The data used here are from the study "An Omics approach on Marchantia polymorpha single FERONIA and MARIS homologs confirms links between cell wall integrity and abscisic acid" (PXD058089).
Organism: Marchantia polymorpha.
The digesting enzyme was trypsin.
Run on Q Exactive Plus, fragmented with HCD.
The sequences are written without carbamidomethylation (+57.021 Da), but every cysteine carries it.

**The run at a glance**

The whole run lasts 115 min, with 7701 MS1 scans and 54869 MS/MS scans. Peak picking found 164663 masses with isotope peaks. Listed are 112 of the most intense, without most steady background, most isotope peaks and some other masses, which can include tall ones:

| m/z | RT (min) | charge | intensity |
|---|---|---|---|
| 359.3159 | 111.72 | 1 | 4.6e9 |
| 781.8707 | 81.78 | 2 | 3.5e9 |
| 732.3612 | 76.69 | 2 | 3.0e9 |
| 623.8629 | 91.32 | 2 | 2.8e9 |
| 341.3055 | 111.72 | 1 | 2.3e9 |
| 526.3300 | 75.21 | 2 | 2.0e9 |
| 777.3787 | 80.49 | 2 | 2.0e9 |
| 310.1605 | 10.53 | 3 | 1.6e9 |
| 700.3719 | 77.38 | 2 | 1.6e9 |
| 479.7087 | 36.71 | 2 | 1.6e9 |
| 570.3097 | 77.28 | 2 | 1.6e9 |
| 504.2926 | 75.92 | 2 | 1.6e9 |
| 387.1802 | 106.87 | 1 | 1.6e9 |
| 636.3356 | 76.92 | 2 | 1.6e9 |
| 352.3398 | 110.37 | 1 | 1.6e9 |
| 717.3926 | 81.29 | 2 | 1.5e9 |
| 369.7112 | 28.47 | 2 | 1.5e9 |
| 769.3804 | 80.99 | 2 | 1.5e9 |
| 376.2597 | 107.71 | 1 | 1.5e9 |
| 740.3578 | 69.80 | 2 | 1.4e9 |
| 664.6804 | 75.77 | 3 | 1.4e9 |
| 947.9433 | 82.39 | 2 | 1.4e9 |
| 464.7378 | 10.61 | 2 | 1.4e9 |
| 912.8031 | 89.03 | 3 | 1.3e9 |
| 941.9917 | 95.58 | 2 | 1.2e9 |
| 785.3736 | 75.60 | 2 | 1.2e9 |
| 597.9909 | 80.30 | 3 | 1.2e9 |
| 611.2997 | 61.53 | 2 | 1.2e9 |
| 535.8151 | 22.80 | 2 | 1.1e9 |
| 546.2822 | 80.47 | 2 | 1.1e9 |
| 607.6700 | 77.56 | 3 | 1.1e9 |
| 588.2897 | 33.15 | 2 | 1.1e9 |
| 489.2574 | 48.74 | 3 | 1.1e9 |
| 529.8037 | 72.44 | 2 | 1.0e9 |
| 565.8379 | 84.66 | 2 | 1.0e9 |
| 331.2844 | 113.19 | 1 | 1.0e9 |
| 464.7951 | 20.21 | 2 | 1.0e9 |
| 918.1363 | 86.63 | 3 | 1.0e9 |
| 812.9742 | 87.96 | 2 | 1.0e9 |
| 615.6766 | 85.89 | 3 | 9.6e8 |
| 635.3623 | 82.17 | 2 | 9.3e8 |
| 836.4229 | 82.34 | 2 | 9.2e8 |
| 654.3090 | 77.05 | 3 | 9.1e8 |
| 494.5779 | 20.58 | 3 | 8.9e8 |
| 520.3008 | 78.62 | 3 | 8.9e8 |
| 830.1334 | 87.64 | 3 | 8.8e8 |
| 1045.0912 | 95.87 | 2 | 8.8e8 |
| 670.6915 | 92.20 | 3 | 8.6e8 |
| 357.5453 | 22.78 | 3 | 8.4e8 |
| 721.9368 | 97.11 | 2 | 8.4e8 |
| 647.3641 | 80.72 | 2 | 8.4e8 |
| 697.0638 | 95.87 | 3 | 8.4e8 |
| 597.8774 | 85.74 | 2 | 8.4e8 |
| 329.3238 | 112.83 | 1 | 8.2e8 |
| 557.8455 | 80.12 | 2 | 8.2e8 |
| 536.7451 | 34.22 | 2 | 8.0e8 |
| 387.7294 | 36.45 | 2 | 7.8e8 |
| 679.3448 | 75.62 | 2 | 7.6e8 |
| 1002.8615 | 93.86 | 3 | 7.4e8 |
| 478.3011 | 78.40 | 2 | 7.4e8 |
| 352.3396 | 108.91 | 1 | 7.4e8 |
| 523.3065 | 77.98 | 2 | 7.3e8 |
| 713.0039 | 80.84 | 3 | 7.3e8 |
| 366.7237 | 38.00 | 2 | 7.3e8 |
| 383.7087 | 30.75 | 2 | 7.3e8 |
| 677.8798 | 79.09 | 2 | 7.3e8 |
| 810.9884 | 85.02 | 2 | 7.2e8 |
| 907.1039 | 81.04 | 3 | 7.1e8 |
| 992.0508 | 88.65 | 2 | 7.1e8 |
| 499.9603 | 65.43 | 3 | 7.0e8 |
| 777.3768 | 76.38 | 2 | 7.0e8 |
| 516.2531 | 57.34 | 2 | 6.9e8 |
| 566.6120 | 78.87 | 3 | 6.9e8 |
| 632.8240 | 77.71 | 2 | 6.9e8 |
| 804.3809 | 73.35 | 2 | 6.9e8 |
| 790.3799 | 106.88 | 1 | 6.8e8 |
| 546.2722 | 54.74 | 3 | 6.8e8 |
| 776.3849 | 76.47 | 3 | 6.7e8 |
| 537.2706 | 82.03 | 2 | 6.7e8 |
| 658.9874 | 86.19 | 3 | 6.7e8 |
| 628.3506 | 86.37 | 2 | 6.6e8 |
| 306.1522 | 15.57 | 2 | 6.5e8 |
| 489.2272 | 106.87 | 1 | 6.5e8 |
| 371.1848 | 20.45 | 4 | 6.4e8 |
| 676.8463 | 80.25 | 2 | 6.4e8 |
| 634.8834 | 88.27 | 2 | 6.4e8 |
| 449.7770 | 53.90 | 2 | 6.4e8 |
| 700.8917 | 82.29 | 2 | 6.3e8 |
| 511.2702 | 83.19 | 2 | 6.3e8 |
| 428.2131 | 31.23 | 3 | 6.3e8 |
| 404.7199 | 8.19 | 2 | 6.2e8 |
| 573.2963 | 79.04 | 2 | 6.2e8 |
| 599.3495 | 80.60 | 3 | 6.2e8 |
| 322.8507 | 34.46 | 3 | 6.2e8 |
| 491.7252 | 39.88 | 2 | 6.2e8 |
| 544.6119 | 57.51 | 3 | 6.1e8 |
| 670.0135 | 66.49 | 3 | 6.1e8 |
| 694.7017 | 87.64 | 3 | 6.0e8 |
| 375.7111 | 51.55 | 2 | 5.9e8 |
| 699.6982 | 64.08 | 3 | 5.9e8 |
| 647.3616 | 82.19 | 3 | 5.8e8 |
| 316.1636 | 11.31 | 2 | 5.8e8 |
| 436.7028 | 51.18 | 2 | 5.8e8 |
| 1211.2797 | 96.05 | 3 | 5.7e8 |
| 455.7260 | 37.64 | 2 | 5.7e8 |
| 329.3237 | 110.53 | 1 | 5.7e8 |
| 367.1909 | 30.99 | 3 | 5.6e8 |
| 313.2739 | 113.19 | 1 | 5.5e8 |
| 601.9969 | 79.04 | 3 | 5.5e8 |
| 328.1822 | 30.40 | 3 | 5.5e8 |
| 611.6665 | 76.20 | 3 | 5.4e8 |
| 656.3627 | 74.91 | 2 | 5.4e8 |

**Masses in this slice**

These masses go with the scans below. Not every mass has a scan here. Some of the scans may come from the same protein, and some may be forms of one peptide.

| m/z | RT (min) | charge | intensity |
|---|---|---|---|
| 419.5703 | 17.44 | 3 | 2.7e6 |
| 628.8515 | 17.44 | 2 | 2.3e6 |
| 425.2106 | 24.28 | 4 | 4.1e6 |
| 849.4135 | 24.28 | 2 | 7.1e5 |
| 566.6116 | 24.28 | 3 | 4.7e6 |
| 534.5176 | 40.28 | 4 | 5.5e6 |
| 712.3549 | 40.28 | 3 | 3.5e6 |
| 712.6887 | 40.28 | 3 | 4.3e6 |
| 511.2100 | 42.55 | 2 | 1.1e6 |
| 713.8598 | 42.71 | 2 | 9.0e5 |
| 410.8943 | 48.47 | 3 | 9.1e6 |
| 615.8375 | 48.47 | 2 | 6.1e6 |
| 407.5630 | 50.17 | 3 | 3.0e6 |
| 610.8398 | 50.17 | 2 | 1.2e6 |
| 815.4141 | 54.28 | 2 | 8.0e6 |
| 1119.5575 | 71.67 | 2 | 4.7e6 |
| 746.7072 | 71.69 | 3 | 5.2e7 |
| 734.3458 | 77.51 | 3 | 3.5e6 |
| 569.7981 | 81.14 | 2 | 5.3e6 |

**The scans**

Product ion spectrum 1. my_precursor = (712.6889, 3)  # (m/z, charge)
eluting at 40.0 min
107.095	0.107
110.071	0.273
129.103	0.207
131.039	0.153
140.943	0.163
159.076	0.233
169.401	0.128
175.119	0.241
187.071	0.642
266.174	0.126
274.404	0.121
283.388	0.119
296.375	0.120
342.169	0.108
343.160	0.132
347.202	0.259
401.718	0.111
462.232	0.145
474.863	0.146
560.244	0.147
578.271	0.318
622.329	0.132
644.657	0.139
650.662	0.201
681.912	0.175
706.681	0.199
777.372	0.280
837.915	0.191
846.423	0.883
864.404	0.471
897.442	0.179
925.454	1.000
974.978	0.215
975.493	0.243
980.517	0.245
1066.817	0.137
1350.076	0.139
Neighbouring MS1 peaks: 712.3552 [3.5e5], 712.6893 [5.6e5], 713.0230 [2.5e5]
ID: GEVGTPSRPVPGHSSLDDATR picked at isotope +1
Match probability: 0.99
From: Nucleoporin Nup133/Nup155-like N-terminal domain-containing protein (AXG93_4031s1120, A0A176WFD6)
Peaks accounted for:
107.095	0.107 (n/a)
110.071	0.273 (H immonium)
129.103	0.207 (n/a)
131.039	0.153 (n/a)
140.943	0.163 (n/a)
159.076	0.233 (a2)
169.401	0.128 (n/a)
175.119	0.241 (y1)
187.071	0.642 (b2)
266.174	0.126 (n/a)
274.404	0.121 (n/a)
283.388	0.119 (n/a)
296.375	0.120 (n/a)
342.169	0.108 (n/a)
343.160	0.132 (b4)
347.202	0.259 (y3)
401.718	0.111 (n/a)
462.232	0.145 (y4)
474.863	0.146 (n/a)
560.244	0.147 (n/a)
578.271	0.318 (y11^2)
622.329	0.132 (n/a)
644.657	0.139 (n/a)
650.662	0.201 (n/a)
681.912	0.175 (n/a)
706.681	0.199 (prec-NH3^3)
777.372	0.280 (y7)
837.915	0.191 (y16-NH3^2)
846.423	0.883 (y16^2)
864.404	0.471 (y8)
897.442	0.179 (n/a)
925.454	1.000 (y18^2)
974.978	0.215 (n/a)
975.493	0.243 (n/a)
980.517	0.245 (b10)
1066.817	0.137 (n/a)
1350.076	0.139 (n/a)

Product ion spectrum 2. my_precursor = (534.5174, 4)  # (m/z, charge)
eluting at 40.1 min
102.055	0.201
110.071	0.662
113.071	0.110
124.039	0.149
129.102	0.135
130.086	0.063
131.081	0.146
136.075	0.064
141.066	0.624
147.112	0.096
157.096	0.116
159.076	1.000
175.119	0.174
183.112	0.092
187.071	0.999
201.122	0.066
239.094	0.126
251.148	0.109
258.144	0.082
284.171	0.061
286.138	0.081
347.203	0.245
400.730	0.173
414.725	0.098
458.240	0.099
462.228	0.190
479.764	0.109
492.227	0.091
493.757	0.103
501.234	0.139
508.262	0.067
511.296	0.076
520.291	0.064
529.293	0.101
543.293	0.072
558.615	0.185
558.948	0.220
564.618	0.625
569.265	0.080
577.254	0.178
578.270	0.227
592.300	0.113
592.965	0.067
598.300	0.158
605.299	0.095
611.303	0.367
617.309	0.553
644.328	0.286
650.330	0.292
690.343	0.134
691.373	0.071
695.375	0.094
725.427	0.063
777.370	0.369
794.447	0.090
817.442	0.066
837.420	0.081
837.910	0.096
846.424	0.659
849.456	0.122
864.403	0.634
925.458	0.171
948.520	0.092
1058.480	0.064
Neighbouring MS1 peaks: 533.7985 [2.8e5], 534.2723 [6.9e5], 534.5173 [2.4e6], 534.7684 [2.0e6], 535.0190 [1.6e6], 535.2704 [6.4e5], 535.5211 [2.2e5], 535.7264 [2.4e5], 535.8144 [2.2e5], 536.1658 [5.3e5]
ID: GEVGTPSRPVPGHSSLDDATR
Match probability: 0.99
From: Nucleoporin Nup133/Nup155-like N-terminal domain-containing protein (AXG93_4031s1120, A0A176WFD6)
Peaks accounted for:
102.055	0.201 (E immonium)
110.071	0.662 (H immonium)
113.071	0.110 (n/a)
124.039	0.149 (n/a)
129.102	0.135 (internal VG-CO)
130.086	0.063 (n/a)
131.081	0.146 (n/a)
136.075	0.064 (n/a)
141.066	0.624 (n/a)
147.112	0.096 (n/a)
157.096	0.116 (internal VG)
159.076	1.000 (a2)
175.119	0.174 (y1)
183.112	0.092 (internal SL-H2O)
187.071	0.999 (b2)
201.122	0.066 (internal SL)
239.094	0.126 (n/a)
251.148	0.109 (n/a)
258.144	0.082 (a3)
284.171	0.061 (n/a)
286.138	0.081 (b3)
347.203	0.245 (y3)
400.730	0.173 (n/a)
414.725	0.098 (n/a)
458.240	0.099 (n/a)
462.228	0.190 (y4)
479.764	0.109 (n/a)
492.227	0.091 (y9-H2O^2)
493.757	0.103 (n/a)
501.234	0.139 (y9^2)
508.262	0.067 (n/a)
511.296	0.076 (n/a)
520.291	0.064 (n/a)
529.293	0.101 (n/a)
543.293	0.072 (n/a)
558.615	0.185 (b17^3)
558.948	0.220 (b17^3 isotope)
564.618	0.625 (y16^3)
569.265	0.080 (y11-H2O^2)
577.254	0.178 (y5)
578.270	0.227 (y11^2)
592.300	0.113 (n/a)
592.965	0.067 (n/a)
598.300	0.158 (y17^3)
605.299	0.095 (n/a)
611.303	0.367 (n/a)
617.309	0.553 (y18^3)
644.328	0.286 (n/a)
650.330	0.292 (y19^3)
690.343	0.134 (y6)
691.373	0.071 (n/a)
695.375	0.094 (n/a)
725.427	0.063 (n/a)
777.370	0.369 (y7)
794.447	0.090 (n/a)
817.442	0.066 (n/a)
837.420	0.081 (b17^2)
837.910	0.096 (y16-NH3^2)
846.424	0.659 (y16^2)
849.456	0.122 (n/a)
864.403	0.634 (y8)
925.458	0.171 (y18^2)
948.520	0.092 (n/a)
1058.480	0.064 (y10)

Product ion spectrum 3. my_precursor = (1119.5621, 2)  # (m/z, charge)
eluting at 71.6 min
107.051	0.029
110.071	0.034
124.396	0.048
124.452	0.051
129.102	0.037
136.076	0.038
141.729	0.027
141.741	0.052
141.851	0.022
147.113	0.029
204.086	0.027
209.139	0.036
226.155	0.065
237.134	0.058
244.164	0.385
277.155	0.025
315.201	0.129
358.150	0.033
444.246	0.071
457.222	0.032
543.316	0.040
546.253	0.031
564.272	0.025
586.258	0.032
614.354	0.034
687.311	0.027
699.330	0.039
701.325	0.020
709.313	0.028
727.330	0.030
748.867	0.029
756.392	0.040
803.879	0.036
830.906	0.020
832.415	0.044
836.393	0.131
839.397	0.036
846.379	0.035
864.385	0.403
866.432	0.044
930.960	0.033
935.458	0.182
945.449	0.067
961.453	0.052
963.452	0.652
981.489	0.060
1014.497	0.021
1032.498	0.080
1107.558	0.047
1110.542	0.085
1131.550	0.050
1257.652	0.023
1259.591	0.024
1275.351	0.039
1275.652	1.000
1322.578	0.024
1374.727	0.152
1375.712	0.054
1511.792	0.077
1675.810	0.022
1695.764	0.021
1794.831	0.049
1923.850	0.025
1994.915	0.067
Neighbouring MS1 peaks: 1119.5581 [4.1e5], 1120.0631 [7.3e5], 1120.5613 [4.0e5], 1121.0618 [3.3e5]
ID: LYTEGYHVPAGATYTAVEAPK
Match probability: 0.99
From: NADH dehydrogenase [ubiquinone] iron-sulfur protein 2 (AXG93_3036s1170, A0A176W783)
Peaks accounted for:
107.051	0.029 (n/a)
110.071	0.034 (H immonium)
124.396	0.048 (n/a)
124.452	0.051 (n/a)
129.102	0.037 (y1-H2O)
136.076	0.038 (Y immonium)
141.729	0.027 (n/a)
141.741	0.052 (n/a)
141.851	0.022 (n/a)
147.113	0.029 (y1)
204.086	0.027 (n/a)
209.139	0.036 (internal HV-CO)
226.155	0.065 (y2-H2O)
237.134	0.058 (internal HV)
244.164	0.385 (y2)
277.155	0.025 (b2)
315.201	0.129 (y3)
358.150	0.033 (internal GYH)
444.246	0.071 (y4)
457.222	0.032 (internal GYHV)
543.316	0.040 (y5)
546.253	0.031 (b5-H2O)
564.272	0.025 (b5)
586.258	0.032 (n/a)
614.354	0.034 (y6)
687.311	0.027 (n/a)
699.330	0.039 (a6)
701.325	0.020 (n/a)
709.313	0.028 (b6-H2O)
727.330	0.030 (b6)
748.867	0.029 (n/a)
756.392	0.040 (y15^2)
803.879	0.036 (b15-H2O^2)
830.906	0.020 (n/a)
832.415	0.044 (n/a)
836.393	0.131 (a7)
839.397	0.036 (b16-H2O^2)
846.379	0.035 (b7-H2O)
864.385	0.403 (b7)
866.432	0.044 (y17^2)
930.960	0.033 (y18^2)
935.458	0.182 (a8)
945.449	0.067 (b8-H2O)
961.453	0.052 (n/a)
963.452	0.652 (b8)
981.489	0.060 (y19^2)
1014.497	0.021 (n/a)
1032.498	0.080 (n/a)
1107.558	0.047 (y11)
1110.542	0.085 (prec-H2O^2)
1131.550	0.050 (b10)
1257.652	0.023 (y13-H2O)
1259.591	0.024 (b12)
1275.351	0.039 (n/a)
1275.652	1.000 (y13)
1322.578	0.024 (n/a)
1374.727	0.152 (y14)
1375.712	0.054 (n/a)
1511.792	0.077 (y15)
1675.810	0.022 (n/a)
1695.764	0.021 (n/a)
1794.831	0.049 (n/a)
1923.850	0.025 (n/a)
1994.915	0.067 (b19)

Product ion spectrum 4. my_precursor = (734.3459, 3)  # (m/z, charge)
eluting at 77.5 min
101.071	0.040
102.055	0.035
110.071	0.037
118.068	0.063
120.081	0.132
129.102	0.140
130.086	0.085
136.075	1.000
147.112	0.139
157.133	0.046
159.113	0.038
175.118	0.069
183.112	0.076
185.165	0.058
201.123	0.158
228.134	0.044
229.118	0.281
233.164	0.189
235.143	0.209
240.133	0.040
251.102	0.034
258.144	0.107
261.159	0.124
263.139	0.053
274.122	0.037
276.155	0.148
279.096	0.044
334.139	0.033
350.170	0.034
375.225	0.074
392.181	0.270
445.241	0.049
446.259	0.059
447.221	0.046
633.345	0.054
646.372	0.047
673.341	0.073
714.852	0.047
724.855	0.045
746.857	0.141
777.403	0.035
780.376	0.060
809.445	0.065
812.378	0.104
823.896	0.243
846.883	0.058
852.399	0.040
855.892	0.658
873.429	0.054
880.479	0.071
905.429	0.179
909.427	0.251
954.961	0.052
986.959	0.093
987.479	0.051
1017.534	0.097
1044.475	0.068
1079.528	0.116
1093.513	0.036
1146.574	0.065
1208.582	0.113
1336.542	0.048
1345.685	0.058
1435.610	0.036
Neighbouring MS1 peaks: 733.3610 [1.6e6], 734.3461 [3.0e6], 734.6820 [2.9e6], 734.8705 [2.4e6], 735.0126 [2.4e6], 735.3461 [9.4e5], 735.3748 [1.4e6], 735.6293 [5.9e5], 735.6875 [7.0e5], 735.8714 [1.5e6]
ID: LDYVSMM[Oxidation]AQEHAYSLAVEK
Match probability: 0.90
Other contenders: LDYVSM[Oxidation]MAQEHAYSLAVEK (0.05)
From: NADH dehydrogenase [ubiquinone] iron-sulfur protein 2 (AXG93_3036s1170, A0A176W783)
Peaks accounted for, taking the likeliest candidate:
101.071	0.040 (Q immonium)
102.055	0.035 (E immonium)
110.071	0.037 (H immonium)
118.068	0.063 (n/a)
120.081	0.132 (n/a)
129.102	0.140 (y1-H2O)
130.086	0.085 (y1-NH3)
136.075	1.000 (Y immonium)
147.112	0.139 (y1)
157.133	0.046 (n/a)
159.113	0.038 (n/a)
175.118	0.069 (n/a)
183.112	0.076 (n/a)
185.165	0.058 (n/a)
201.123	0.158 (a2)
228.134	0.044 (n/a)
229.118	0.281 (b2)
233.164	0.189 (n/a)
235.143	0.209 (internal YV-CO)
240.133	0.040 (n/a)
251.102	0.034 (internal YS)
258.144	0.107 (y2-H2O)
261.159	0.124 (n/a)
263.139	0.053 (internal YV)
274.122	0.037 (n/a)
276.155	0.148 (y2)
279.096	0.044 (internal DY)
334.139	0.033 (n/a)
350.170	0.034 (internal YVS)
375.225	0.074 (y3)
392.181	0.270 (b3)
445.241	0.049 (n/a)
446.259	0.059 (y4)
447.221	0.046 (n/a)
633.345	0.054 (n/a)
646.372	0.047 (y6)
673.341	0.073 (y12^2)
714.852	0.047 (n/a)
724.855	0.045 (n/a)
746.857	0.141 (y13^2)
777.403	0.035 (n/a)
780.376	0.060 (y14-CH4SO^2)
809.445	0.065 (y7)
812.378	0.104 (y14^2)
823.896	0.243 (y15-CH4SO^2)
846.883	0.058 (y15-H2O^2)
852.399	0.040 (n/a)
855.892	0.658 (y15^2)
873.429	0.054 (y16-CH4SO^2)
880.479	0.071 (y8)
905.429	0.179 (y16^2)
909.427	0.251 (n/a)
954.961	0.052 (y17-CH4SO^2)
986.959	0.093 (y17^2)
987.479	0.051 (n/a)
1017.534	0.097 (y9)
1044.475	0.068 (y18^2)
1079.528	0.116 (n/a)
1093.513	0.036 (n/a)
1146.574	0.065 (y10)
1208.582	0.113 (n/a)
1336.542	0.048 (n/a)
1345.685	0.058 (n/a)
1435.610	0.036 (n/a)
Likely co-fragmented peptide: LFEGIGGEYNIEK/2 at m/z 734.87, with 261.159 = b2, 447.221 = b4, 909.427 = y8, 1079.528 = y10, 1208.582 = y11

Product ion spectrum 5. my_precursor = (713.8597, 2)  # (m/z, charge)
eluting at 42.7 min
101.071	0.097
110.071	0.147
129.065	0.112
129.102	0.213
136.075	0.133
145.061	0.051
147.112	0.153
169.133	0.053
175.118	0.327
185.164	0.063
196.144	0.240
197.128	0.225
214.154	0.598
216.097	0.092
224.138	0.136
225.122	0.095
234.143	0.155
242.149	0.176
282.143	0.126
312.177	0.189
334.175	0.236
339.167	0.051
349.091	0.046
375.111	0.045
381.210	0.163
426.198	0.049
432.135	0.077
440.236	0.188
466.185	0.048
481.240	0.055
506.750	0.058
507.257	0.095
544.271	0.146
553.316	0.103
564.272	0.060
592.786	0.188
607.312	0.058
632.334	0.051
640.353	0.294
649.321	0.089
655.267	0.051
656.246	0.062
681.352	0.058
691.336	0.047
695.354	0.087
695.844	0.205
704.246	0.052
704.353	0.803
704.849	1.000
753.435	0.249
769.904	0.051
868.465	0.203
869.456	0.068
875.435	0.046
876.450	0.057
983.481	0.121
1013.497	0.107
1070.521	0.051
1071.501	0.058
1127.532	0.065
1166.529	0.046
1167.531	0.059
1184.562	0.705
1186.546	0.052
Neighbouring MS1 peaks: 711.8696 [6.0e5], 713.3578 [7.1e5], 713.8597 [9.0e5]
ID: QIGGSDDLSLQHR picked at isotope +1
Match probability: 0.99
From: Nucleoporin Nup133/Nup155-like N-terminal domain-containing protein (AXG93_4031s1120, A0A176WFD6)
Peaks accounted for:
101.071	0.097 (a1)
110.071	0.147 (H immonium)
129.065	0.112 (n/a)
129.102	0.213 (n/a)
136.075	0.133 (n/a)
145.061	0.051 (internal GS)
147.112	0.153 (n/a)
169.133	0.053 (n/a)
175.118	0.327 (y1)
185.164	0.063 (n/a)
196.144	0.240 (n/a)
197.128	0.225 (n/a)
214.154	0.598 (a2)
216.097	0.092 (n/a)
224.138	0.136 (b2-H2O)
225.122	0.095 (b2-NH3)
234.143	0.155 (n/a)
242.149	0.176 (b2)
282.143	0.126 (b3-NH3)
312.177	0.189 (y2)
334.175	0.236 (n/a)
339.167	0.051 (b4-NH3)
349.091	0.046 (n/a)
375.111	0.045 (internal GSDD)
381.210	0.163 (n/a)
426.198	0.049 (b5-NH3)
432.135	0.077 (n/a)
440.236	0.188 (y3)
466.185	0.048 (n/a)
481.240	0.055 (n/a)
506.750	0.058 (n/a)
507.257	0.095 (n/a)
544.271	0.146 (n/a)
553.316	0.103 (y4)
564.272	0.060 (y10^2)
592.786	0.188 (y11^2)
607.312	0.058 (n/a)
632.334	0.051 (n/a)
640.353	0.294 (y5)
649.321	0.089 (y12^2)
655.267	0.051 (b7-H2O)
656.246	0.062 (b7-NH3)
681.352	0.058 (n/a)
691.336	0.047 (n/a)
695.354	0.087 (n/a)
695.844	0.205 (n/a)
704.246	0.052 (n/a)
704.353	0.803 (prec-H2O^2)
704.849	1.000 (prec-NH3^2)
753.435	0.249 (y6)
769.904	0.051 (n/a)
868.465	0.203 (y7)
869.456	0.068 (n/a)
875.435	0.046 (n/a)
876.450	0.057 (n/a)
983.481	0.121 (y8)
1013.497	0.107 (n/a)
1070.521	0.051 (y9)
1071.501	0.058 (n/a)
1127.532	0.065 (y10)
1166.529	0.046 (n/a)
1167.531	0.059 (y11-NH3)
1184.562	0.705 (y11)
1186.546	0.052 (n/a)

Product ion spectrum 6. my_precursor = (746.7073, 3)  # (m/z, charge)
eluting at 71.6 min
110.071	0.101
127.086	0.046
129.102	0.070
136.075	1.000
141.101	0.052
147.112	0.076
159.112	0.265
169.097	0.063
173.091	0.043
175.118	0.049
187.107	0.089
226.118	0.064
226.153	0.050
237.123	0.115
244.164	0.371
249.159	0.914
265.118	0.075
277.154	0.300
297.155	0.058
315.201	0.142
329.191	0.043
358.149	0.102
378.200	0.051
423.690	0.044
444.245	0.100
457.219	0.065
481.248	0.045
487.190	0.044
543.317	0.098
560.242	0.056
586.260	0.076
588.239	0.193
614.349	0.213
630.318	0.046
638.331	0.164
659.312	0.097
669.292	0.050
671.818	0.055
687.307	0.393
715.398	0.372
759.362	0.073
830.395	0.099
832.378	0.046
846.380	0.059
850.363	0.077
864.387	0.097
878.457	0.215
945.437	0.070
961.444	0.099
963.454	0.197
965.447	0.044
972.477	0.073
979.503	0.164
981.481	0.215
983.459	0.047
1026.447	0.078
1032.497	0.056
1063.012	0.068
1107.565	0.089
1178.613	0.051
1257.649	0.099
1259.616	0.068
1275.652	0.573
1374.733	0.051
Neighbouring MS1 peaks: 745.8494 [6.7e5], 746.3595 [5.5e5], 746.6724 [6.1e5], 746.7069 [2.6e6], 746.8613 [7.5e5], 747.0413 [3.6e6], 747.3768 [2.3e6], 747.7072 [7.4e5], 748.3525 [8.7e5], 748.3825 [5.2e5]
Same neutral mass as scan 3, in a different charge state and at about the same time. Shared peaks include that scan's y3, y4, y5, y6, y11, y13, y14 and y19^2.
ID: LYTEGYHVPAGATYTAVEAPK
Match probability: 0.99
From: NADH dehydrogenase [ubiquinone] iron-sulfur protein 2 (AXG93_3036s1170, A0A176W783)
Peaks accounted for:
110.071	0.101 (H immonium)
127.086	0.046 (n/a)
129.102	0.070 (y1-H2O)
136.075	1.000 (Y immonium)
141.101	0.052 (internal PA-CO)
147.112	0.076 (y1)
159.112	0.265 (n/a)
169.097	0.063 (internal PA)
173.091	0.043 (internal AT)
175.118	0.049 (n/a)
187.107	0.089 (n/a)
226.118	0.064 (internal PAG)
226.153	0.050 (y2-H2O)
237.123	0.115 (internal YT-CO)
244.164	0.371 (y2)
249.159	0.914 (a2)
265.118	0.075 (internal YT)
277.154	0.300 (b2)
297.155	0.058 (internal PAGA)
315.201	0.142 (y3)
329.191	0.043 (n/a)
358.149	0.102 (internal GYH)
378.200	0.051 (b3)
423.690	0.044 (b7-H2O^2)
444.245	0.100 (y4)
457.219	0.065 (internal GYHV)
481.248	0.045 (y9-H2O^2)
487.190	0.044 (internal EGYH)
543.317	0.098 (y5)
560.242	0.056 (n/a)
586.260	0.076 (n/a)
588.239	0.193 (n/a)
614.349	0.213 (y6)
630.318	0.046 (n/a)
638.331	0.164 (y13^2)
659.312	0.097 (n/a)
669.292	0.050 (n/a)
671.818	0.055 (b13-H2O^2)
687.307	0.393 (n/a)
715.398	0.372 (y7)
759.362	0.073 (n/a)
830.395	0.099 (n/a)
832.378	0.046 (n/a)
846.380	0.059 (b7-H2O)
850.363	0.077 (n/a)
864.387	0.097 (b7)
878.457	0.215 (y8)
945.437	0.070 (b8-H2O)
961.444	0.099 (n/a)
963.454	0.197 (b8)
965.447	0.044 (n/a)
972.477	0.073 (y19-H2O^2)
979.503	0.164 (y9)
981.481	0.215 (y19^2)
983.459	0.047 (n/a)
1026.447	0.078 (n/a)
1032.497	0.056 (n/a)
1063.012	0.068 (y20^2)
1107.565	0.089 (y11)
1178.613	0.051 (y12)
1257.649	0.099 (y13-H2O)
1259.616	0.068 (n/a)
1275.652	0.573 (y13)
1374.733	0.051 (y14)

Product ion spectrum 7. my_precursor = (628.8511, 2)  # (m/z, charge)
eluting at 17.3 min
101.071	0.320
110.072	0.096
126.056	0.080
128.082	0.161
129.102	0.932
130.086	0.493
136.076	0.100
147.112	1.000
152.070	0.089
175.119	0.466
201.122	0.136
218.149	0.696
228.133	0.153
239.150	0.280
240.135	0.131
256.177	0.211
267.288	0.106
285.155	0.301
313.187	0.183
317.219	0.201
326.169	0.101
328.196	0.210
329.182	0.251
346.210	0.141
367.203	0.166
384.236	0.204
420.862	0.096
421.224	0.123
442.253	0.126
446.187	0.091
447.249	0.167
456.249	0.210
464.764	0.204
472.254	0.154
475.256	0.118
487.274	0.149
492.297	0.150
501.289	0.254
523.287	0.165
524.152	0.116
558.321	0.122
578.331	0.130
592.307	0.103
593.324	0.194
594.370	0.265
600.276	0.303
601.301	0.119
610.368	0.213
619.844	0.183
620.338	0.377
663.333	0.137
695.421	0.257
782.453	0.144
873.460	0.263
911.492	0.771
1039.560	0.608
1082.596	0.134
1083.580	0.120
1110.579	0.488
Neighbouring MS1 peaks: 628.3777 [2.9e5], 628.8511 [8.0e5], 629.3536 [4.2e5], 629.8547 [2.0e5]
ID: VRQPITSEQAK
Match probability: 0.99
From: Nucleoporin Nup133/Nup155-like N-terminal domain-containing protein (AXG93_4031s1120, A0A176WFD6)
Peaks accounted for:
101.071	0.320 (Q immonium)
110.072	0.096 (n/a)
126.056	0.080 (n/a)
128.082	0.161 (n/a)
129.102	0.932 (y1-H2O)
130.086	0.493 (y1-NH3)
136.076	0.100 (n/a)
147.112	1.000 (y1)
152.070	0.089 (n/a)
175.119	0.466 (n/a)
201.122	0.136 (y2-NH3)
218.149	0.696 (y2)
228.133	0.153 (n/a)
239.150	0.280 (b2-NH3)
240.135	0.131 (n/a)
256.177	0.211 (b2)
267.288	0.106 (n/a)
285.155	0.301 (n/a)
313.187	0.183 (n/a)
317.219	0.201 (n/a)
326.169	0.101 (n/a)
328.196	0.210 (y3-H2O)
329.182	0.251 (y3-NH3)
346.210	0.141 (y3)
367.203	0.166 (b3-NH3)
384.236	0.204 (b3)
420.862	0.096 (n/a)
421.224	0.123 (n/a)
442.253	0.126 (n/a)
446.187	0.091 (internal TSEQ)
447.249	0.167 (b8-H2O^2)
456.249	0.210 (b8^2)
464.764	0.204 (n/a)
472.254	0.154 (n/a)
475.256	0.118 (y4)
487.274	0.149 (n/a)
492.297	0.150 (n/a)
501.289	0.254 (n/a)
523.287	0.165 (n/a)
524.152	0.116 (n/a)
558.321	0.122 (n/a)
578.331	0.130 (n/a)
592.307	0.103 (n/a)
593.324	0.194 (n/a)
594.370	0.265 (b5)
600.276	0.303 (n/a)
601.301	0.119 (n/a)
610.368	0.213 (n/a)
619.844	0.183 (prec-H2O^2)
620.338	0.377 (prec-NH3^2)
663.333	0.137 (y6)
695.421	0.257 (b6)
782.453	0.144 (b7)
873.460	0.263 (y8)
911.492	0.771 (b8)
1039.560	0.608 (b9)
1082.596	0.134 (a10)
1083.580	0.120 (n/a)
1110.579	0.488 (b10)

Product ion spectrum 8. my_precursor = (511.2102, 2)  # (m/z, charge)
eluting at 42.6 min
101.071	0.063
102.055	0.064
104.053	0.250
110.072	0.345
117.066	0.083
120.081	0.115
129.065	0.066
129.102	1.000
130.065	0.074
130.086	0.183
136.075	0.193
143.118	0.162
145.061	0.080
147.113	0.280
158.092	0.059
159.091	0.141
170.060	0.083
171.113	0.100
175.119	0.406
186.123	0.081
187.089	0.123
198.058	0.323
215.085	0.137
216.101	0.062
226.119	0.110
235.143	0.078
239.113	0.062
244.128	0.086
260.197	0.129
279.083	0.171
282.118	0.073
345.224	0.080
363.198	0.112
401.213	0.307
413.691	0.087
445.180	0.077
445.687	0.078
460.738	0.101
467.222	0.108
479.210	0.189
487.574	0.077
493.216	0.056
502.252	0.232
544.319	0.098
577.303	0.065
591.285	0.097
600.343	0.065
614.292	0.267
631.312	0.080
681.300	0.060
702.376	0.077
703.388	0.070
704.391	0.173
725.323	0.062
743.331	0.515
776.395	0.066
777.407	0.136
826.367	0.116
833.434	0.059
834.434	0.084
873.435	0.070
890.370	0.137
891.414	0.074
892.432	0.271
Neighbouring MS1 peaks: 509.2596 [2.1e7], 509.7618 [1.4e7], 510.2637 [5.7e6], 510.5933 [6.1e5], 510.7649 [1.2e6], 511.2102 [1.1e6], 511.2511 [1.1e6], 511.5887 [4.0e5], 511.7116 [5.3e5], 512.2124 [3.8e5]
ID: MM[Oxidation]EFYER
Match probability: 0.98
From: NADH dehydrogenase [ubiquinone] iron-sulfur protein 2 (AXG93_3036s1170, A0A176W783)
Peaks accounted for:
101.071	0.063 (n/a)
102.055	0.064 (E immonium)
104.053	0.250 (M immonium)
110.072	0.345 (n/a)
117.066	0.083 (n/a)
120.081	0.115 (F immonium)
129.065	0.066 (n/a)
129.102	1.000 (n/a)
130.065	0.074 (n/a)
130.086	0.183 (n/a)
136.075	0.193 (Y immonium)
143.118	0.162 (n/a)
145.061	0.080 (n/a)
147.113	0.280 (n/a)
158.092	0.059 (y1-NH3)
159.091	0.141 (n/a)
170.060	0.083 (n/a)
171.113	0.100 (n/a)
175.119	0.406 (y1)
186.123	0.081 (n/a)
187.089	0.123 (n/a)
198.058	0.323 (n/a)
215.085	0.137 (b2-CH4SO)
216.101	0.062 (n/a)
226.119	0.110 (n/a)
235.143	0.078 (n/a)
239.113	0.062 (n/a)
244.128	0.086 (n/a)
260.197	0.129 (n/a)
279.083	0.171 (b2)
282.118	0.073 (n/a)
345.224	0.080 (n/a)
363.198	0.112 (n/a)
401.213	0.307 (n/a)
413.691	0.087 (y6-CH4SO^2)
445.180	0.077 (n/a)
445.687	0.078 (y6^2)
460.738	0.101 (n/a)
467.222	0.108 (y3)
479.210	0.189 (prec-CH4SO^2)
487.574	0.077 (n/a)
493.216	0.056 (n/a)
502.252	0.232 (n/a)
544.319	0.098 (n/a)
577.303	0.065 (n/a)
591.285	0.097 (n/a)
600.343	0.065 (n/a)
614.292	0.267 (y4)
631.312	0.080 (n/a)
681.300	0.060 (n/a)
702.376	0.077 (n/a)
703.388	0.070 (n/a)
704.391	0.173 (n/a)
725.323	0.062 (y5-H2O)
743.331	0.515 (y5)
776.395	0.066 (n/a)
777.407	0.136 (n/a)
826.367	0.116 (y6-CH4SO)
833.434	0.059 (n/a)
834.434	0.084 (n/a)
873.435	0.070 (n/a)
890.370	0.137 (y6)
891.414	0.074 (n/a)
892.432	0.271 (n/a)

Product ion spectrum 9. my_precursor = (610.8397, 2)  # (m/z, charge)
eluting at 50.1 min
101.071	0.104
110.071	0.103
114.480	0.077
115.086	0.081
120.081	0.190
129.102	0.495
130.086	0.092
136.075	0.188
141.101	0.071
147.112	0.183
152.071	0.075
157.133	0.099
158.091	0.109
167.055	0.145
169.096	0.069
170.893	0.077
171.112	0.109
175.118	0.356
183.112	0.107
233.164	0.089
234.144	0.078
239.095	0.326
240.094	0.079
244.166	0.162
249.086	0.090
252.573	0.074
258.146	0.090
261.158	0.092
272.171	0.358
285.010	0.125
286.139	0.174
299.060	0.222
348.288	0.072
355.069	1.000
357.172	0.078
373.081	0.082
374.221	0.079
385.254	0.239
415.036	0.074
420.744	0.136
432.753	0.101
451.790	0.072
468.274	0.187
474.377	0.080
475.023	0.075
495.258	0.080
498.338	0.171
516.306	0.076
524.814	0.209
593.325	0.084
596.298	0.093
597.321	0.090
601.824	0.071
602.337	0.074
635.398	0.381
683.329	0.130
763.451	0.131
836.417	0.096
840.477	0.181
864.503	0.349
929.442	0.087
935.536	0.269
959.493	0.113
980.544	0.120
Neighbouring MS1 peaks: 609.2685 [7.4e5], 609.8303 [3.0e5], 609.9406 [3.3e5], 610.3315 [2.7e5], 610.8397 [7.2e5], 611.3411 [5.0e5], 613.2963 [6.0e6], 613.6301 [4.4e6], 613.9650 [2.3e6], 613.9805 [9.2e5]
ID: GDLATQHILPR
Match probability: 0.99
From: Nucleoporin Nup133/Nup155-like N-terminal domain-containing protein (AXG93_4031s1120, A0A176WFD6)
Peaks accounted for:
101.071	0.104 (Q immonium)
110.071	0.103 (H immonium)
114.480	0.077 (n/a)
115.086	0.081 (n/a)
120.081	0.190 (n/a)
129.102	0.495 (n/a)
130.086	0.092 (n/a)
136.075	0.188 (n/a)
141.101	0.071 (n/a)
147.112	0.183 (n/a)
152.071	0.075 (n/a)
157.133	0.099 (n/a)
158.091	0.109 (y1-NH3)
167.055	0.145 (n/a)
169.096	0.069 (n/a)
170.893	0.077 (n/a)
171.112	0.109 (n/a)
175.118	0.356 (y1)
183.112	0.107 (n/a)
233.164	0.089 (n/a)
234.144	0.078 (n/a)
239.095	0.326 (n/a)
240.094	0.079 (n/a)
244.166	0.162 (n/a)
249.086	0.090 (n/a)
252.573	0.074 (n/a)
258.146	0.090 (a3)
261.158	0.092 (n/a)
272.171	0.358 (y2)
285.010	0.125 (n/a)
286.139	0.174 (b3)
299.060	0.222 (n/a)
348.288	0.072 (n/a)
355.069	1.000 (n/a)
357.172	0.078 (b4)
373.081	0.082 (n/a)
374.221	0.079 (n/a)
385.254	0.239 (y3)
415.036	0.074 (n/a)
420.744	0.136 (n/a)
432.753	0.101 (y7^2)
451.790	0.072 (n/a)
468.274	0.187 (y8^2)
474.377	0.080 (n/a)
475.023	0.075 (n/a)
495.258	0.080 (n/a)
498.338	0.171 (y4)
516.306	0.076 (y9-NH3^2)
524.814	0.209 (y9^2)
593.325	0.084 (n/a)
596.298	0.093 (n/a)
597.321	0.090 (n/a)
601.824	0.071 (n/a)
602.337	0.074 (n/a)
635.398	0.381 (y5)
683.329	0.130 (n/a)
763.451	0.131 (y6)
836.417	0.096 (b8)
840.477	0.181 (n/a)
864.503	0.349 (y7)
929.442	0.087 (n/a)
935.536	0.269 (y8)
959.493	0.113 (n/a)
980.544	0.120 (n/a)

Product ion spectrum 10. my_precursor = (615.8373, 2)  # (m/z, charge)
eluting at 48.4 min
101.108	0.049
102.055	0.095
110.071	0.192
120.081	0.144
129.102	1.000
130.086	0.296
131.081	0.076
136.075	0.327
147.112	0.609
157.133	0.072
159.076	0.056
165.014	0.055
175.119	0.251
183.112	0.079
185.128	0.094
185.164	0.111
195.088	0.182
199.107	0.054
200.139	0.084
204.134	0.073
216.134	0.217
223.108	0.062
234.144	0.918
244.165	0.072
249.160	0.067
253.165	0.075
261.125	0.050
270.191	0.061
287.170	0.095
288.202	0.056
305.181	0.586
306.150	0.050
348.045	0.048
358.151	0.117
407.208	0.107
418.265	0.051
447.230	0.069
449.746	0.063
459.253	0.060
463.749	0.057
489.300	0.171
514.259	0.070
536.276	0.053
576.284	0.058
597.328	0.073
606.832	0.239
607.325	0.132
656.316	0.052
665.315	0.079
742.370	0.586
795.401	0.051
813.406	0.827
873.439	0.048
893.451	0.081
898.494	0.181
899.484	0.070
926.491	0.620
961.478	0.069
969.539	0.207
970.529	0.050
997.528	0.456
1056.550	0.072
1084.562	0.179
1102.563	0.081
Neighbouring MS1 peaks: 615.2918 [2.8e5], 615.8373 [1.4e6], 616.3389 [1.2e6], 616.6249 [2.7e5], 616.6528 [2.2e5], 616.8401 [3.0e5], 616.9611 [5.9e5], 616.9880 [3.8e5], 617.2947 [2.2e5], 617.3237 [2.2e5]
ID: IRDELDAIASK
Match probability: 0.99
From: Nucleoporin Nup133/Nup155-like N-terminal domain-containing protein (AXG93_4031s1120, A0A176WFD6)
Peaks accounted for:
101.108	0.049 (K immonium)
102.055	0.095 (E immonium)
110.071	0.192 (n/a)
120.081	0.144 (n/a)
129.102	1.000 (y1-H2O)
130.086	0.296 (y1-NH3)
131.081	0.076 (internal AS-CO)
136.075	0.327 (n/a)
147.112	0.609 (y1)
157.133	0.072 (internal AI-CO)
159.076	0.056 (internal AS)
165.014	0.055 (n/a)
175.119	0.251 (n/a)
183.112	0.079 (n/a)
185.128	0.094 (internal AI)
185.164	0.111 (n/a)
195.088	0.182 (n/a)
199.107	0.054 (n/a)
200.139	0.084 (n/a)
204.134	0.073 (n/a)
216.134	0.217 (y2-H2O)
223.108	0.062 (n/a)
234.144	0.918 (y2)
244.165	0.072 (n/a)
249.160	0.067 (n/a)
253.165	0.075 (b2-NH3)
261.125	0.050 (n/a)
270.191	0.061 (b2)
287.170	0.095 (y3-H2O)
288.202	0.056 (n/a)
305.181	0.586 (y3)
306.150	0.050 (n/a)
348.045	0.048 (n/a)
358.151	0.117 (n/a)
407.208	0.107 (b7^2)
418.265	0.051 (y4)
447.230	0.069 (n/a)
449.746	0.063 (n/a)
459.253	0.060 (n/a)
463.749	0.057 (b8^2)
489.300	0.171 (y5)
514.259	0.070 (b4)
536.276	0.053 (n/a)
576.284	0.058 (n/a)
597.328	0.073 (n/a)
606.832	0.239 (prec-H2O^2)
607.325	0.132 (prec-NH3^2)
656.316	0.052 (n/a)
665.315	0.079 (n/a)
742.370	0.586 (b6)
795.401	0.051 (b7-H2O)
813.406	0.827 (b7)
873.439	0.048 (n/a)
893.451	0.081 (n/a)
898.494	0.181 (a8)
899.484	0.070 (n/a)
926.491	0.620 (b8)
961.478	0.069 (y9)
969.539	0.207 (a9)
970.529	0.050 (n/a)
997.528	0.456 (b9)
1056.550	0.072 (n/a)
1084.562	0.179 (b10)
1102.563	0.081 (n/a)

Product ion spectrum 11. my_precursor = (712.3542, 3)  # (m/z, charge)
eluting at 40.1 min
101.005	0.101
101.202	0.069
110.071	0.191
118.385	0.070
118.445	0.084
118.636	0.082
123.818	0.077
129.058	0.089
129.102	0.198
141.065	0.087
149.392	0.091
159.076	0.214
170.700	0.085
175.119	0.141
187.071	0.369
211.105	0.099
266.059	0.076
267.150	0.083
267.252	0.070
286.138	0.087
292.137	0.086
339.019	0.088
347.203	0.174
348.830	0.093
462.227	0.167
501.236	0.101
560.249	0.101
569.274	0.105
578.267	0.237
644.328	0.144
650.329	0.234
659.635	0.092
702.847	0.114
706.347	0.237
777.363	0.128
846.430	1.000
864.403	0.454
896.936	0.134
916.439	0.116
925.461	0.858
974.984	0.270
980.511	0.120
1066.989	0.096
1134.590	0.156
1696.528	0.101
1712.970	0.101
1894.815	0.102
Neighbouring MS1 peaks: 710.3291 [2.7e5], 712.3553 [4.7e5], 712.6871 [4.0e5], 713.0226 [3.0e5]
The same neutral mass as scan 2, in a different charge state and at about the same time. The peaks in common include scan 2's y4, y7, y8, y9^2, y11^2, y16^2, y18^2 and y19^3.
ID: GEVGTPSRPVPGHSSLDDATR
Match probability: 0.99
From: Nucleoporin Nup133/Nup155-like N-terminal domain-containing protein (AXG93_4031s1120, A0A176WFD6)
Peaks accounted for:
101.005	0.101 (n/a)
101.202	0.069 (n/a)
110.071	0.191 (H immonium)
118.385	0.070 (n/a)
118.445	0.084 (n/a)
118.636	0.082 (n/a)
123.818	0.077 (n/a)
129.058	0.089 (n/a)
129.102	0.198 (n/a)
141.065	0.087 (n/a)
149.392	0.091 (n/a)
159.076	0.214 (a2)
170.700	0.085 (n/a)
175.119	0.141 (y1)
187.071	0.369 (b2)
211.105	0.099 (n/a)
266.059	0.076 (n/a)
267.150	0.083 (n/a)
267.252	0.070 (n/a)
286.138	0.087 (b3)
292.137	0.086 (internal PGH)
339.019	0.088 (n/a)
347.203	0.174 (y3)
348.830	0.093 (n/a)
462.227	0.167 (y4)
501.236	0.101 (y9^2)
560.249	0.101 (n/a)
569.274	0.105 (y11-H2O^2)
578.267	0.237 (y11^2)
644.328	0.144 (n/a)
650.329	0.234 (y19^3)
659.635	0.092 (n/a)
702.847	0.114 (n/a)
706.347	0.237 (prec-H2O^3)
777.363	0.128 (y7)
846.430	1.000 (y16^2)
864.403	0.454 (y8)
896.936	0.134 (y17^2)
916.439	0.116 (y18-H2O^2)
925.461	0.858 (y18^2)
974.984	0.270 (y19^2)
980.511	0.120 (b10)
1066.989	0.096 (n/a)
1134.590	0.156 (b12)
1696.528	0.101 (n/a)
1712.970	0.101 (n/a)
1894.815	0.102 (n/a)

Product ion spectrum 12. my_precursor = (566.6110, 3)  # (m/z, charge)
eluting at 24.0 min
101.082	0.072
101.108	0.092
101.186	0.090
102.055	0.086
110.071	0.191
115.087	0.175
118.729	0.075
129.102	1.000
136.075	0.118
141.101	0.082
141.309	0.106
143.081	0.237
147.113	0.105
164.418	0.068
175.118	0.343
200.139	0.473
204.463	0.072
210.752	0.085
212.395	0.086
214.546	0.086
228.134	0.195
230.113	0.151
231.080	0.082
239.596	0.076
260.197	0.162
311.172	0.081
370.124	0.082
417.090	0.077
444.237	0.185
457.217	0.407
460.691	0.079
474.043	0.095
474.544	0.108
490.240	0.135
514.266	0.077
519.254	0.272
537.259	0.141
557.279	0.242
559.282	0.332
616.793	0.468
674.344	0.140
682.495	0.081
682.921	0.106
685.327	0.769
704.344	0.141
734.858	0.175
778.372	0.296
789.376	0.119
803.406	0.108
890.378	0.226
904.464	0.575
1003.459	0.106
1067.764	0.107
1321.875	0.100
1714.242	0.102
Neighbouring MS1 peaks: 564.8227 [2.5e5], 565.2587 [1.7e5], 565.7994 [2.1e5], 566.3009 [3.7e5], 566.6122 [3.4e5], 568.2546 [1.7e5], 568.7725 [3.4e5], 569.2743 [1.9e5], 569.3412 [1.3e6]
ID: AASVHDTEERENLAR
Match probability: 0.99
From: Nucleoporin Nup133/Nup155-like N-terminal domain-containing protein (AXG93_4031s1120, A0A176WFD6)
Peaks accounted for:
101.082	0.072 (n/a)
101.108	0.092 (n/a)
101.186	0.090 (n/a)
102.055	0.086 (E immonium)
110.071	0.191 (H immonium)
115.087	0.175 (a2)
118.729	0.075 (n/a)
129.102	1.000 (n/a)
136.075	0.118 (n/a)
141.101	0.082 (n/a)
141.309	0.106 (n/a)
143.081	0.237 (b2)
147.113	0.105 (n/a)
164.418	0.068 (n/a)
175.118	0.343 (y1)
200.139	0.473 (n/a)
204.463	0.072 (n/a)
210.752	0.085 (n/a)
212.395	0.086 (n/a)
214.546	0.086 (n/a)
228.134	0.195 (n/a)
230.113	0.151 (b3)
231.080	0.082 (n/a)
239.596	0.076 (n/a)
260.197	0.162 (n/a)
311.172	0.081 (b4-H2O)
370.124	0.082 (n/a)
417.090	0.077 (n/a)
444.237	0.185 (y7^2)
457.217	0.407 (n/a)
460.691	0.079 (n/a)
474.043	0.095 (n/a)
474.544	0.108 (n/a)
490.240	0.135 (y12^3)
514.266	0.077 (n/a)
519.254	0.272 (y13^3)
537.259	0.141 (n/a)
557.279	0.242 (n/a)
559.282	0.332 (y9^2)
616.793	0.468 (y10^2)
674.344	0.140 (n/a)
682.495	0.081 (n/a)
682.921	0.106 (n/a)
685.327	0.769 (y11^2)
704.344	0.141 (n/a)
734.858	0.175 (y12^2)
778.372	0.296 (y13^2)
789.376	0.119 (n/a)
803.406	0.108 (n/a)
890.378	0.226 (n/a)
904.464	0.575 (n/a)
1003.459	0.106 (n/a)
1067.764	0.107 (n/a)
1321.875	0.100 (n/a)
1714.242	0.102 (n/a)

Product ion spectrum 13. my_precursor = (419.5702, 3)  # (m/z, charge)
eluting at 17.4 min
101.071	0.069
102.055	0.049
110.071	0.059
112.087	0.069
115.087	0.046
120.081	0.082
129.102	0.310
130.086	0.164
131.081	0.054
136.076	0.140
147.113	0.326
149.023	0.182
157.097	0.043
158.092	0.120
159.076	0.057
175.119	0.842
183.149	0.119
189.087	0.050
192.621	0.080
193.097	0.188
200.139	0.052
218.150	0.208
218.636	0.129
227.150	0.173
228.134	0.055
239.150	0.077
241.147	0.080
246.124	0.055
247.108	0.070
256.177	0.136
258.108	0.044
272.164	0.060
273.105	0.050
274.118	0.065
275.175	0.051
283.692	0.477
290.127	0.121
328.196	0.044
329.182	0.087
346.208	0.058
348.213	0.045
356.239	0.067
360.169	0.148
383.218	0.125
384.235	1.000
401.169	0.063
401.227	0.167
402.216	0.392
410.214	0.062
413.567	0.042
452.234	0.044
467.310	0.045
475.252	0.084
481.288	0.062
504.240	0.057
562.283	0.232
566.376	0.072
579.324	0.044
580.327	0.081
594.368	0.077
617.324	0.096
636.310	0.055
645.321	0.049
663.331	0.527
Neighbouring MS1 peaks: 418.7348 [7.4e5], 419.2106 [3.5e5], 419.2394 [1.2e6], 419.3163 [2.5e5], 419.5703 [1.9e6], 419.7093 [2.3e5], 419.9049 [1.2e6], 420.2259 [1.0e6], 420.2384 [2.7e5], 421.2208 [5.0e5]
Same neutral mass as scan 7, in a different charge state and at about the same time. Recurring here: that scan's b2, b3, b5, y1, y2, y3, y4 and y6.
ID: VRQPITSEQAK
Match probability: 0.99
From: Nucleoporin Nup133/Nup155-like N-terminal domain-containing protein (AXG93_4031s1120, A0A176WFD6)
Peaks accounted for:
101.071	0.069 (Q immonium)
102.055	0.049 (E immonium)
110.071	0.059 (n/a)
112.087	0.069 (R-NH3 immonium)
115.087	0.046 (n/a)
120.081	0.082 (b2-NH3^2)
129.102	0.310 (y1-H2O)
130.086	0.164 (y1-NH3)
131.081	0.054 (n/a)
136.076	0.140 (n/a)
147.113	0.326 (y1)
149.023	0.182 (n/a)
157.097	0.043 (n/a)
158.092	0.120 (n/a)
159.076	0.057 (n/a)
175.119	0.842 (n/a)
183.149	0.119 (n/a)
189.087	0.050 (internal TS)
192.621	0.080 (b3^2)
193.097	0.188 (n/a)
200.139	0.052 (y2-H2O)
218.150	0.208 (y2)
218.636	0.129 (n/a)
227.150	0.173 (n/a)
228.134	0.055 (n/a)
239.150	0.077 (b2-NH3)
241.147	0.080 (b4^2)
246.124	0.055 (n/a)
247.108	0.070 (n/a)
256.177	0.136 (b2)
258.108	0.044 (internal EQ)
272.164	0.060 (n/a)
273.105	0.050 (n/a)
274.118	0.065 (n/a)
275.175	0.051 (n/a)
283.692	0.477 (n/a)
290.127	0.121 (n/a)
328.196	0.044 (y3-H2O)
329.182	0.087 (y3-NH3)
346.208	0.058 (y3)
348.213	0.045 (b6^2)
356.239	0.067 (a3)
360.169	0.148 (n/a)
383.218	0.125 (b7-NH3^2)
384.235	1.000 (b3)
401.169	0.063 (n/a)
401.227	0.167 (n/a)
402.216	0.392 (n/a)
410.214	0.062 (n/a)
413.567	0.042 (prec-H2O^3)
452.234	0.044 (n/a)
467.310	0.045 (n/a)
475.252	0.084 (y4)
481.288	0.062 (b4)
504.240	0.057 (n/a)
562.283	0.232 (y5)
566.376	0.072 (a5)
579.324	0.044 (n/a)
580.327	0.081 (n/a)
594.368	0.077 (b5)
617.324	0.096 (n/a)
636.310	0.055 (n/a)
645.321	0.049 (y6-H2O)
663.331	0.527 (y6)

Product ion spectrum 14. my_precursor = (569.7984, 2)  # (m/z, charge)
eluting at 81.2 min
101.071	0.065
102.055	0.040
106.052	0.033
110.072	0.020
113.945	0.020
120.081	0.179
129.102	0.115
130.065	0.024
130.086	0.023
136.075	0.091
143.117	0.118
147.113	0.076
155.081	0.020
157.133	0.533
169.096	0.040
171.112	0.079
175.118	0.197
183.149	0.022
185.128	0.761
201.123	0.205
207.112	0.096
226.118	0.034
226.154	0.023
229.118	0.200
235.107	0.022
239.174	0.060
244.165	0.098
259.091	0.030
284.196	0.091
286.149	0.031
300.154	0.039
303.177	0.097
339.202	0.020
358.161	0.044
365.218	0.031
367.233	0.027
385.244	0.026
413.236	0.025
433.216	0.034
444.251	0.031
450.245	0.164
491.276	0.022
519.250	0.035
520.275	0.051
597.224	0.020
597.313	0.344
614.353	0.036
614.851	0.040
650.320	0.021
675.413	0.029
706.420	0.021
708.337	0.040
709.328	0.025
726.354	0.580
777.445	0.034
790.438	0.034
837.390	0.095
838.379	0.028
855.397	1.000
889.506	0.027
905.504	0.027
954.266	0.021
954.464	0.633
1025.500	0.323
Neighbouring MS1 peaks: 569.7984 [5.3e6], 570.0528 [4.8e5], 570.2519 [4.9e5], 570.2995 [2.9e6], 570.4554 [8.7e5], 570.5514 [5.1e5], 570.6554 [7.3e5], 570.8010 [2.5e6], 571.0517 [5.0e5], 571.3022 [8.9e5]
ID: LAVEEFFQR
Match probability: 0.99
From: Nucleoporin Nup133/Nup155-like N-terminal domain-containing protein (AXG93_4031s1120, A0A176WFD6)
Peaks accounted for:
101.071	0.065 (Q immonium)
102.055	0.040 (E immonium)
106.052	0.033 (n/a)
110.072	0.020 (n/a)
113.945	0.020 (n/a)
120.081	0.179 (F immonium)
129.102	0.115 (n/a)
130.065	0.024 (n/a)
130.086	0.023 (n/a)
136.075	0.091 (n/a)
143.117	0.118 (internal AV-CO)
147.113	0.076 (n/a)
155.081	0.020 (n/a)
157.133	0.533 (a2)
169.096	0.040 (n/a)
171.112	0.079 (internal AV)
175.118	0.197 (y1)
183.149	0.022 (n/a)
185.128	0.761 (b2)
201.123	0.205 (internal VE-CO)
207.112	0.096 (n/a)
226.118	0.034 (n/a)
226.154	0.023 (n/a)
229.118	0.200 (internal VE)
235.107	0.022 (n/a)
239.174	0.060 (n/a)
244.165	0.098 (n/a)
259.091	0.030 (internal EE)
284.196	0.091 (b3)
286.149	0.031 (y2-NH3)
300.154	0.039 (internal AVE)
303.177	0.097 (y2)
339.202	0.020 (n/a)
358.161	0.044 (internal VEE)
365.218	0.031 (n/a)
367.233	0.027 (n/a)
385.244	0.026 (a4)
413.236	0.025 (b4)
433.216	0.034 (y3-NH3)
444.251	0.031 (n/a)
450.245	0.164 (y3)
491.276	0.022 (n/a)
519.250	0.035 (n/a)
520.275	0.051 (n/a)
597.224	0.020 (n/a)
597.313	0.344 (y4)
614.353	0.036 (n/a)
614.851	0.040 (n/a)
650.320	0.021 (n/a)
675.413	0.029 (n/a)
706.420	0.021 (n/a)
708.337	0.040 (y5-H2O)
709.328	0.025 (y5-NH3)
726.354	0.580 (y5)
777.445	0.034 (n/a)
790.438	0.034 (n/a)
837.390	0.095 (y6-H2O)
838.379	0.028 (n/a)
855.397	1.000 (y6)
889.506	0.027 (n/a)
905.504	0.027 (n/a)
954.266	0.021 (n/a)
954.464	0.633 (y7)
1025.500	0.323 (y8)

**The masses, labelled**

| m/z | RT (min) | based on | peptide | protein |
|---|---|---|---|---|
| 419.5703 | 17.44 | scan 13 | VRQPITSEQAK | Nucleoporin Nup133/Nup155-like N-terminal domain-containing protein (A0A176WFD6) |
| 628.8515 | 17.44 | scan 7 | VRQPITSEQAK | Nucleoporin Nup133/Nup155-like N-terminal domain-containing protein (A0A176WFD6) |
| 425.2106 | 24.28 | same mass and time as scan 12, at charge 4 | AASVHDTEERENLAR | Nucleoporin Nup133/Nup155-like N-terminal domain-containing protein (A0A176WFD6) |
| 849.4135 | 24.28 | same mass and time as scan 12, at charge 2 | AASVHDTEERENLAR | Nucleoporin Nup133/Nup155-like N-terminal domain-containing protein (A0A176WFD6) |
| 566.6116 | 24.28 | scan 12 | AASVHDTEERENLAR | Nucleoporin Nup133/Nup155-like N-terminal domain-containing protein (A0A176WFD6) |
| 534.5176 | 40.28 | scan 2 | GEVGTPSRPVPGHSSLDDATR | Nucleoporin Nup133/Nup155-like N-terminal domain-containing protein (A0A176WFD6) |
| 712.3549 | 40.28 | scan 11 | GEVGTPSRPVPGHSSLDDATR | Nucleoporin Nup133/Nup155-like N-terminal domain-containing protein (A0A176WFD6) |
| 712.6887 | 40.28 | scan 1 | GEVGTPSRPVPGHSSLDDATR picked at isotope +1 | Nucleoporin Nup133/Nup155-like N-terminal domain-containing protein (A0A176WFD6) |
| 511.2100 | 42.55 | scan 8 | MM[Oxidation]EFYER | NADH dehydrogenase [ubiquinone] iron-sulfur protein 2 (A0A176W783) |
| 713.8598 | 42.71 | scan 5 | QIGGSDDLSLQHR picked at isotope +1 | Nucleoporin Nup133/Nup155-like N-terminal domain-containing protein (A0A176WFD6) |
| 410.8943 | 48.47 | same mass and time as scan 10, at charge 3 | IRDELDAIASK | Nucleoporin Nup133/Nup155-like N-terminal domain-containing protein (A0A176WFD6) |
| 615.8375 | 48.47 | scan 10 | IRDELDAIASK | Nucleoporin Nup133/Nup155-like N-terminal domain-containing protein (A0A176WFD6) |
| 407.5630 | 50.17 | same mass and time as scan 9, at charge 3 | GDLATQHILPR | Nucleoporin Nup133/Nup155-like N-terminal domain-containing protein (A0A176WFD6) |
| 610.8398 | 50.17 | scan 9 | GDLATQHILPR | Nucleoporin Nup133/Nup155-like N-terminal domain-containing protein (A0A176WFD6) |
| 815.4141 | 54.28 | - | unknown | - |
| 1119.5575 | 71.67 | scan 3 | LYTEGYHVPAGATYTAVEAPK | NADH dehydrogenase [ubiquinone] iron-sulfur protein 2 (A0A176W783) |
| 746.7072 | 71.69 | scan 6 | LYTEGYHVPAGATYTAVEAPK | NADH dehydrogenase [ubiquinone] iron-sulfur protein 2 (A0A176W783) |
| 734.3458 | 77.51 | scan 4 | LDYVSMM[Oxidation]AQEHAYSLAVEK (site uncertain) | NADH dehydrogenase [ubiquinone] iron-sulfur protein 2 (A0A176W783) |
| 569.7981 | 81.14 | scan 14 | LAVEEFFQR | Nucleoporin Nup133/Nup155-like N-terminal domain-containing protein (A0A176WFD6) |

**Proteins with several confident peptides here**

- Scans 1, 2, 5, 7, 9, 10, 11, 12, 13 and 14: 7 peptides of Nucleoporin Nup133/Nup155-like N-terminal domain-containing protein (AXG93_4031s1120, A0A176WFD6). These scans cover residues 532-542, 576-584, 923-937, 1024-1044, 1122-1132, 1162-1174 and 1223-1233 of its 1510 residues.
- Scans 3, 4, 6 and 8: 3 peptides of NADH dehydrogenase [ubiquinone] iron-sulfur protein 2 (AXG93_3036s1170, A0A176W783). These scans cover residues 144-162, 215-221 and 389-409 of its 468 residues.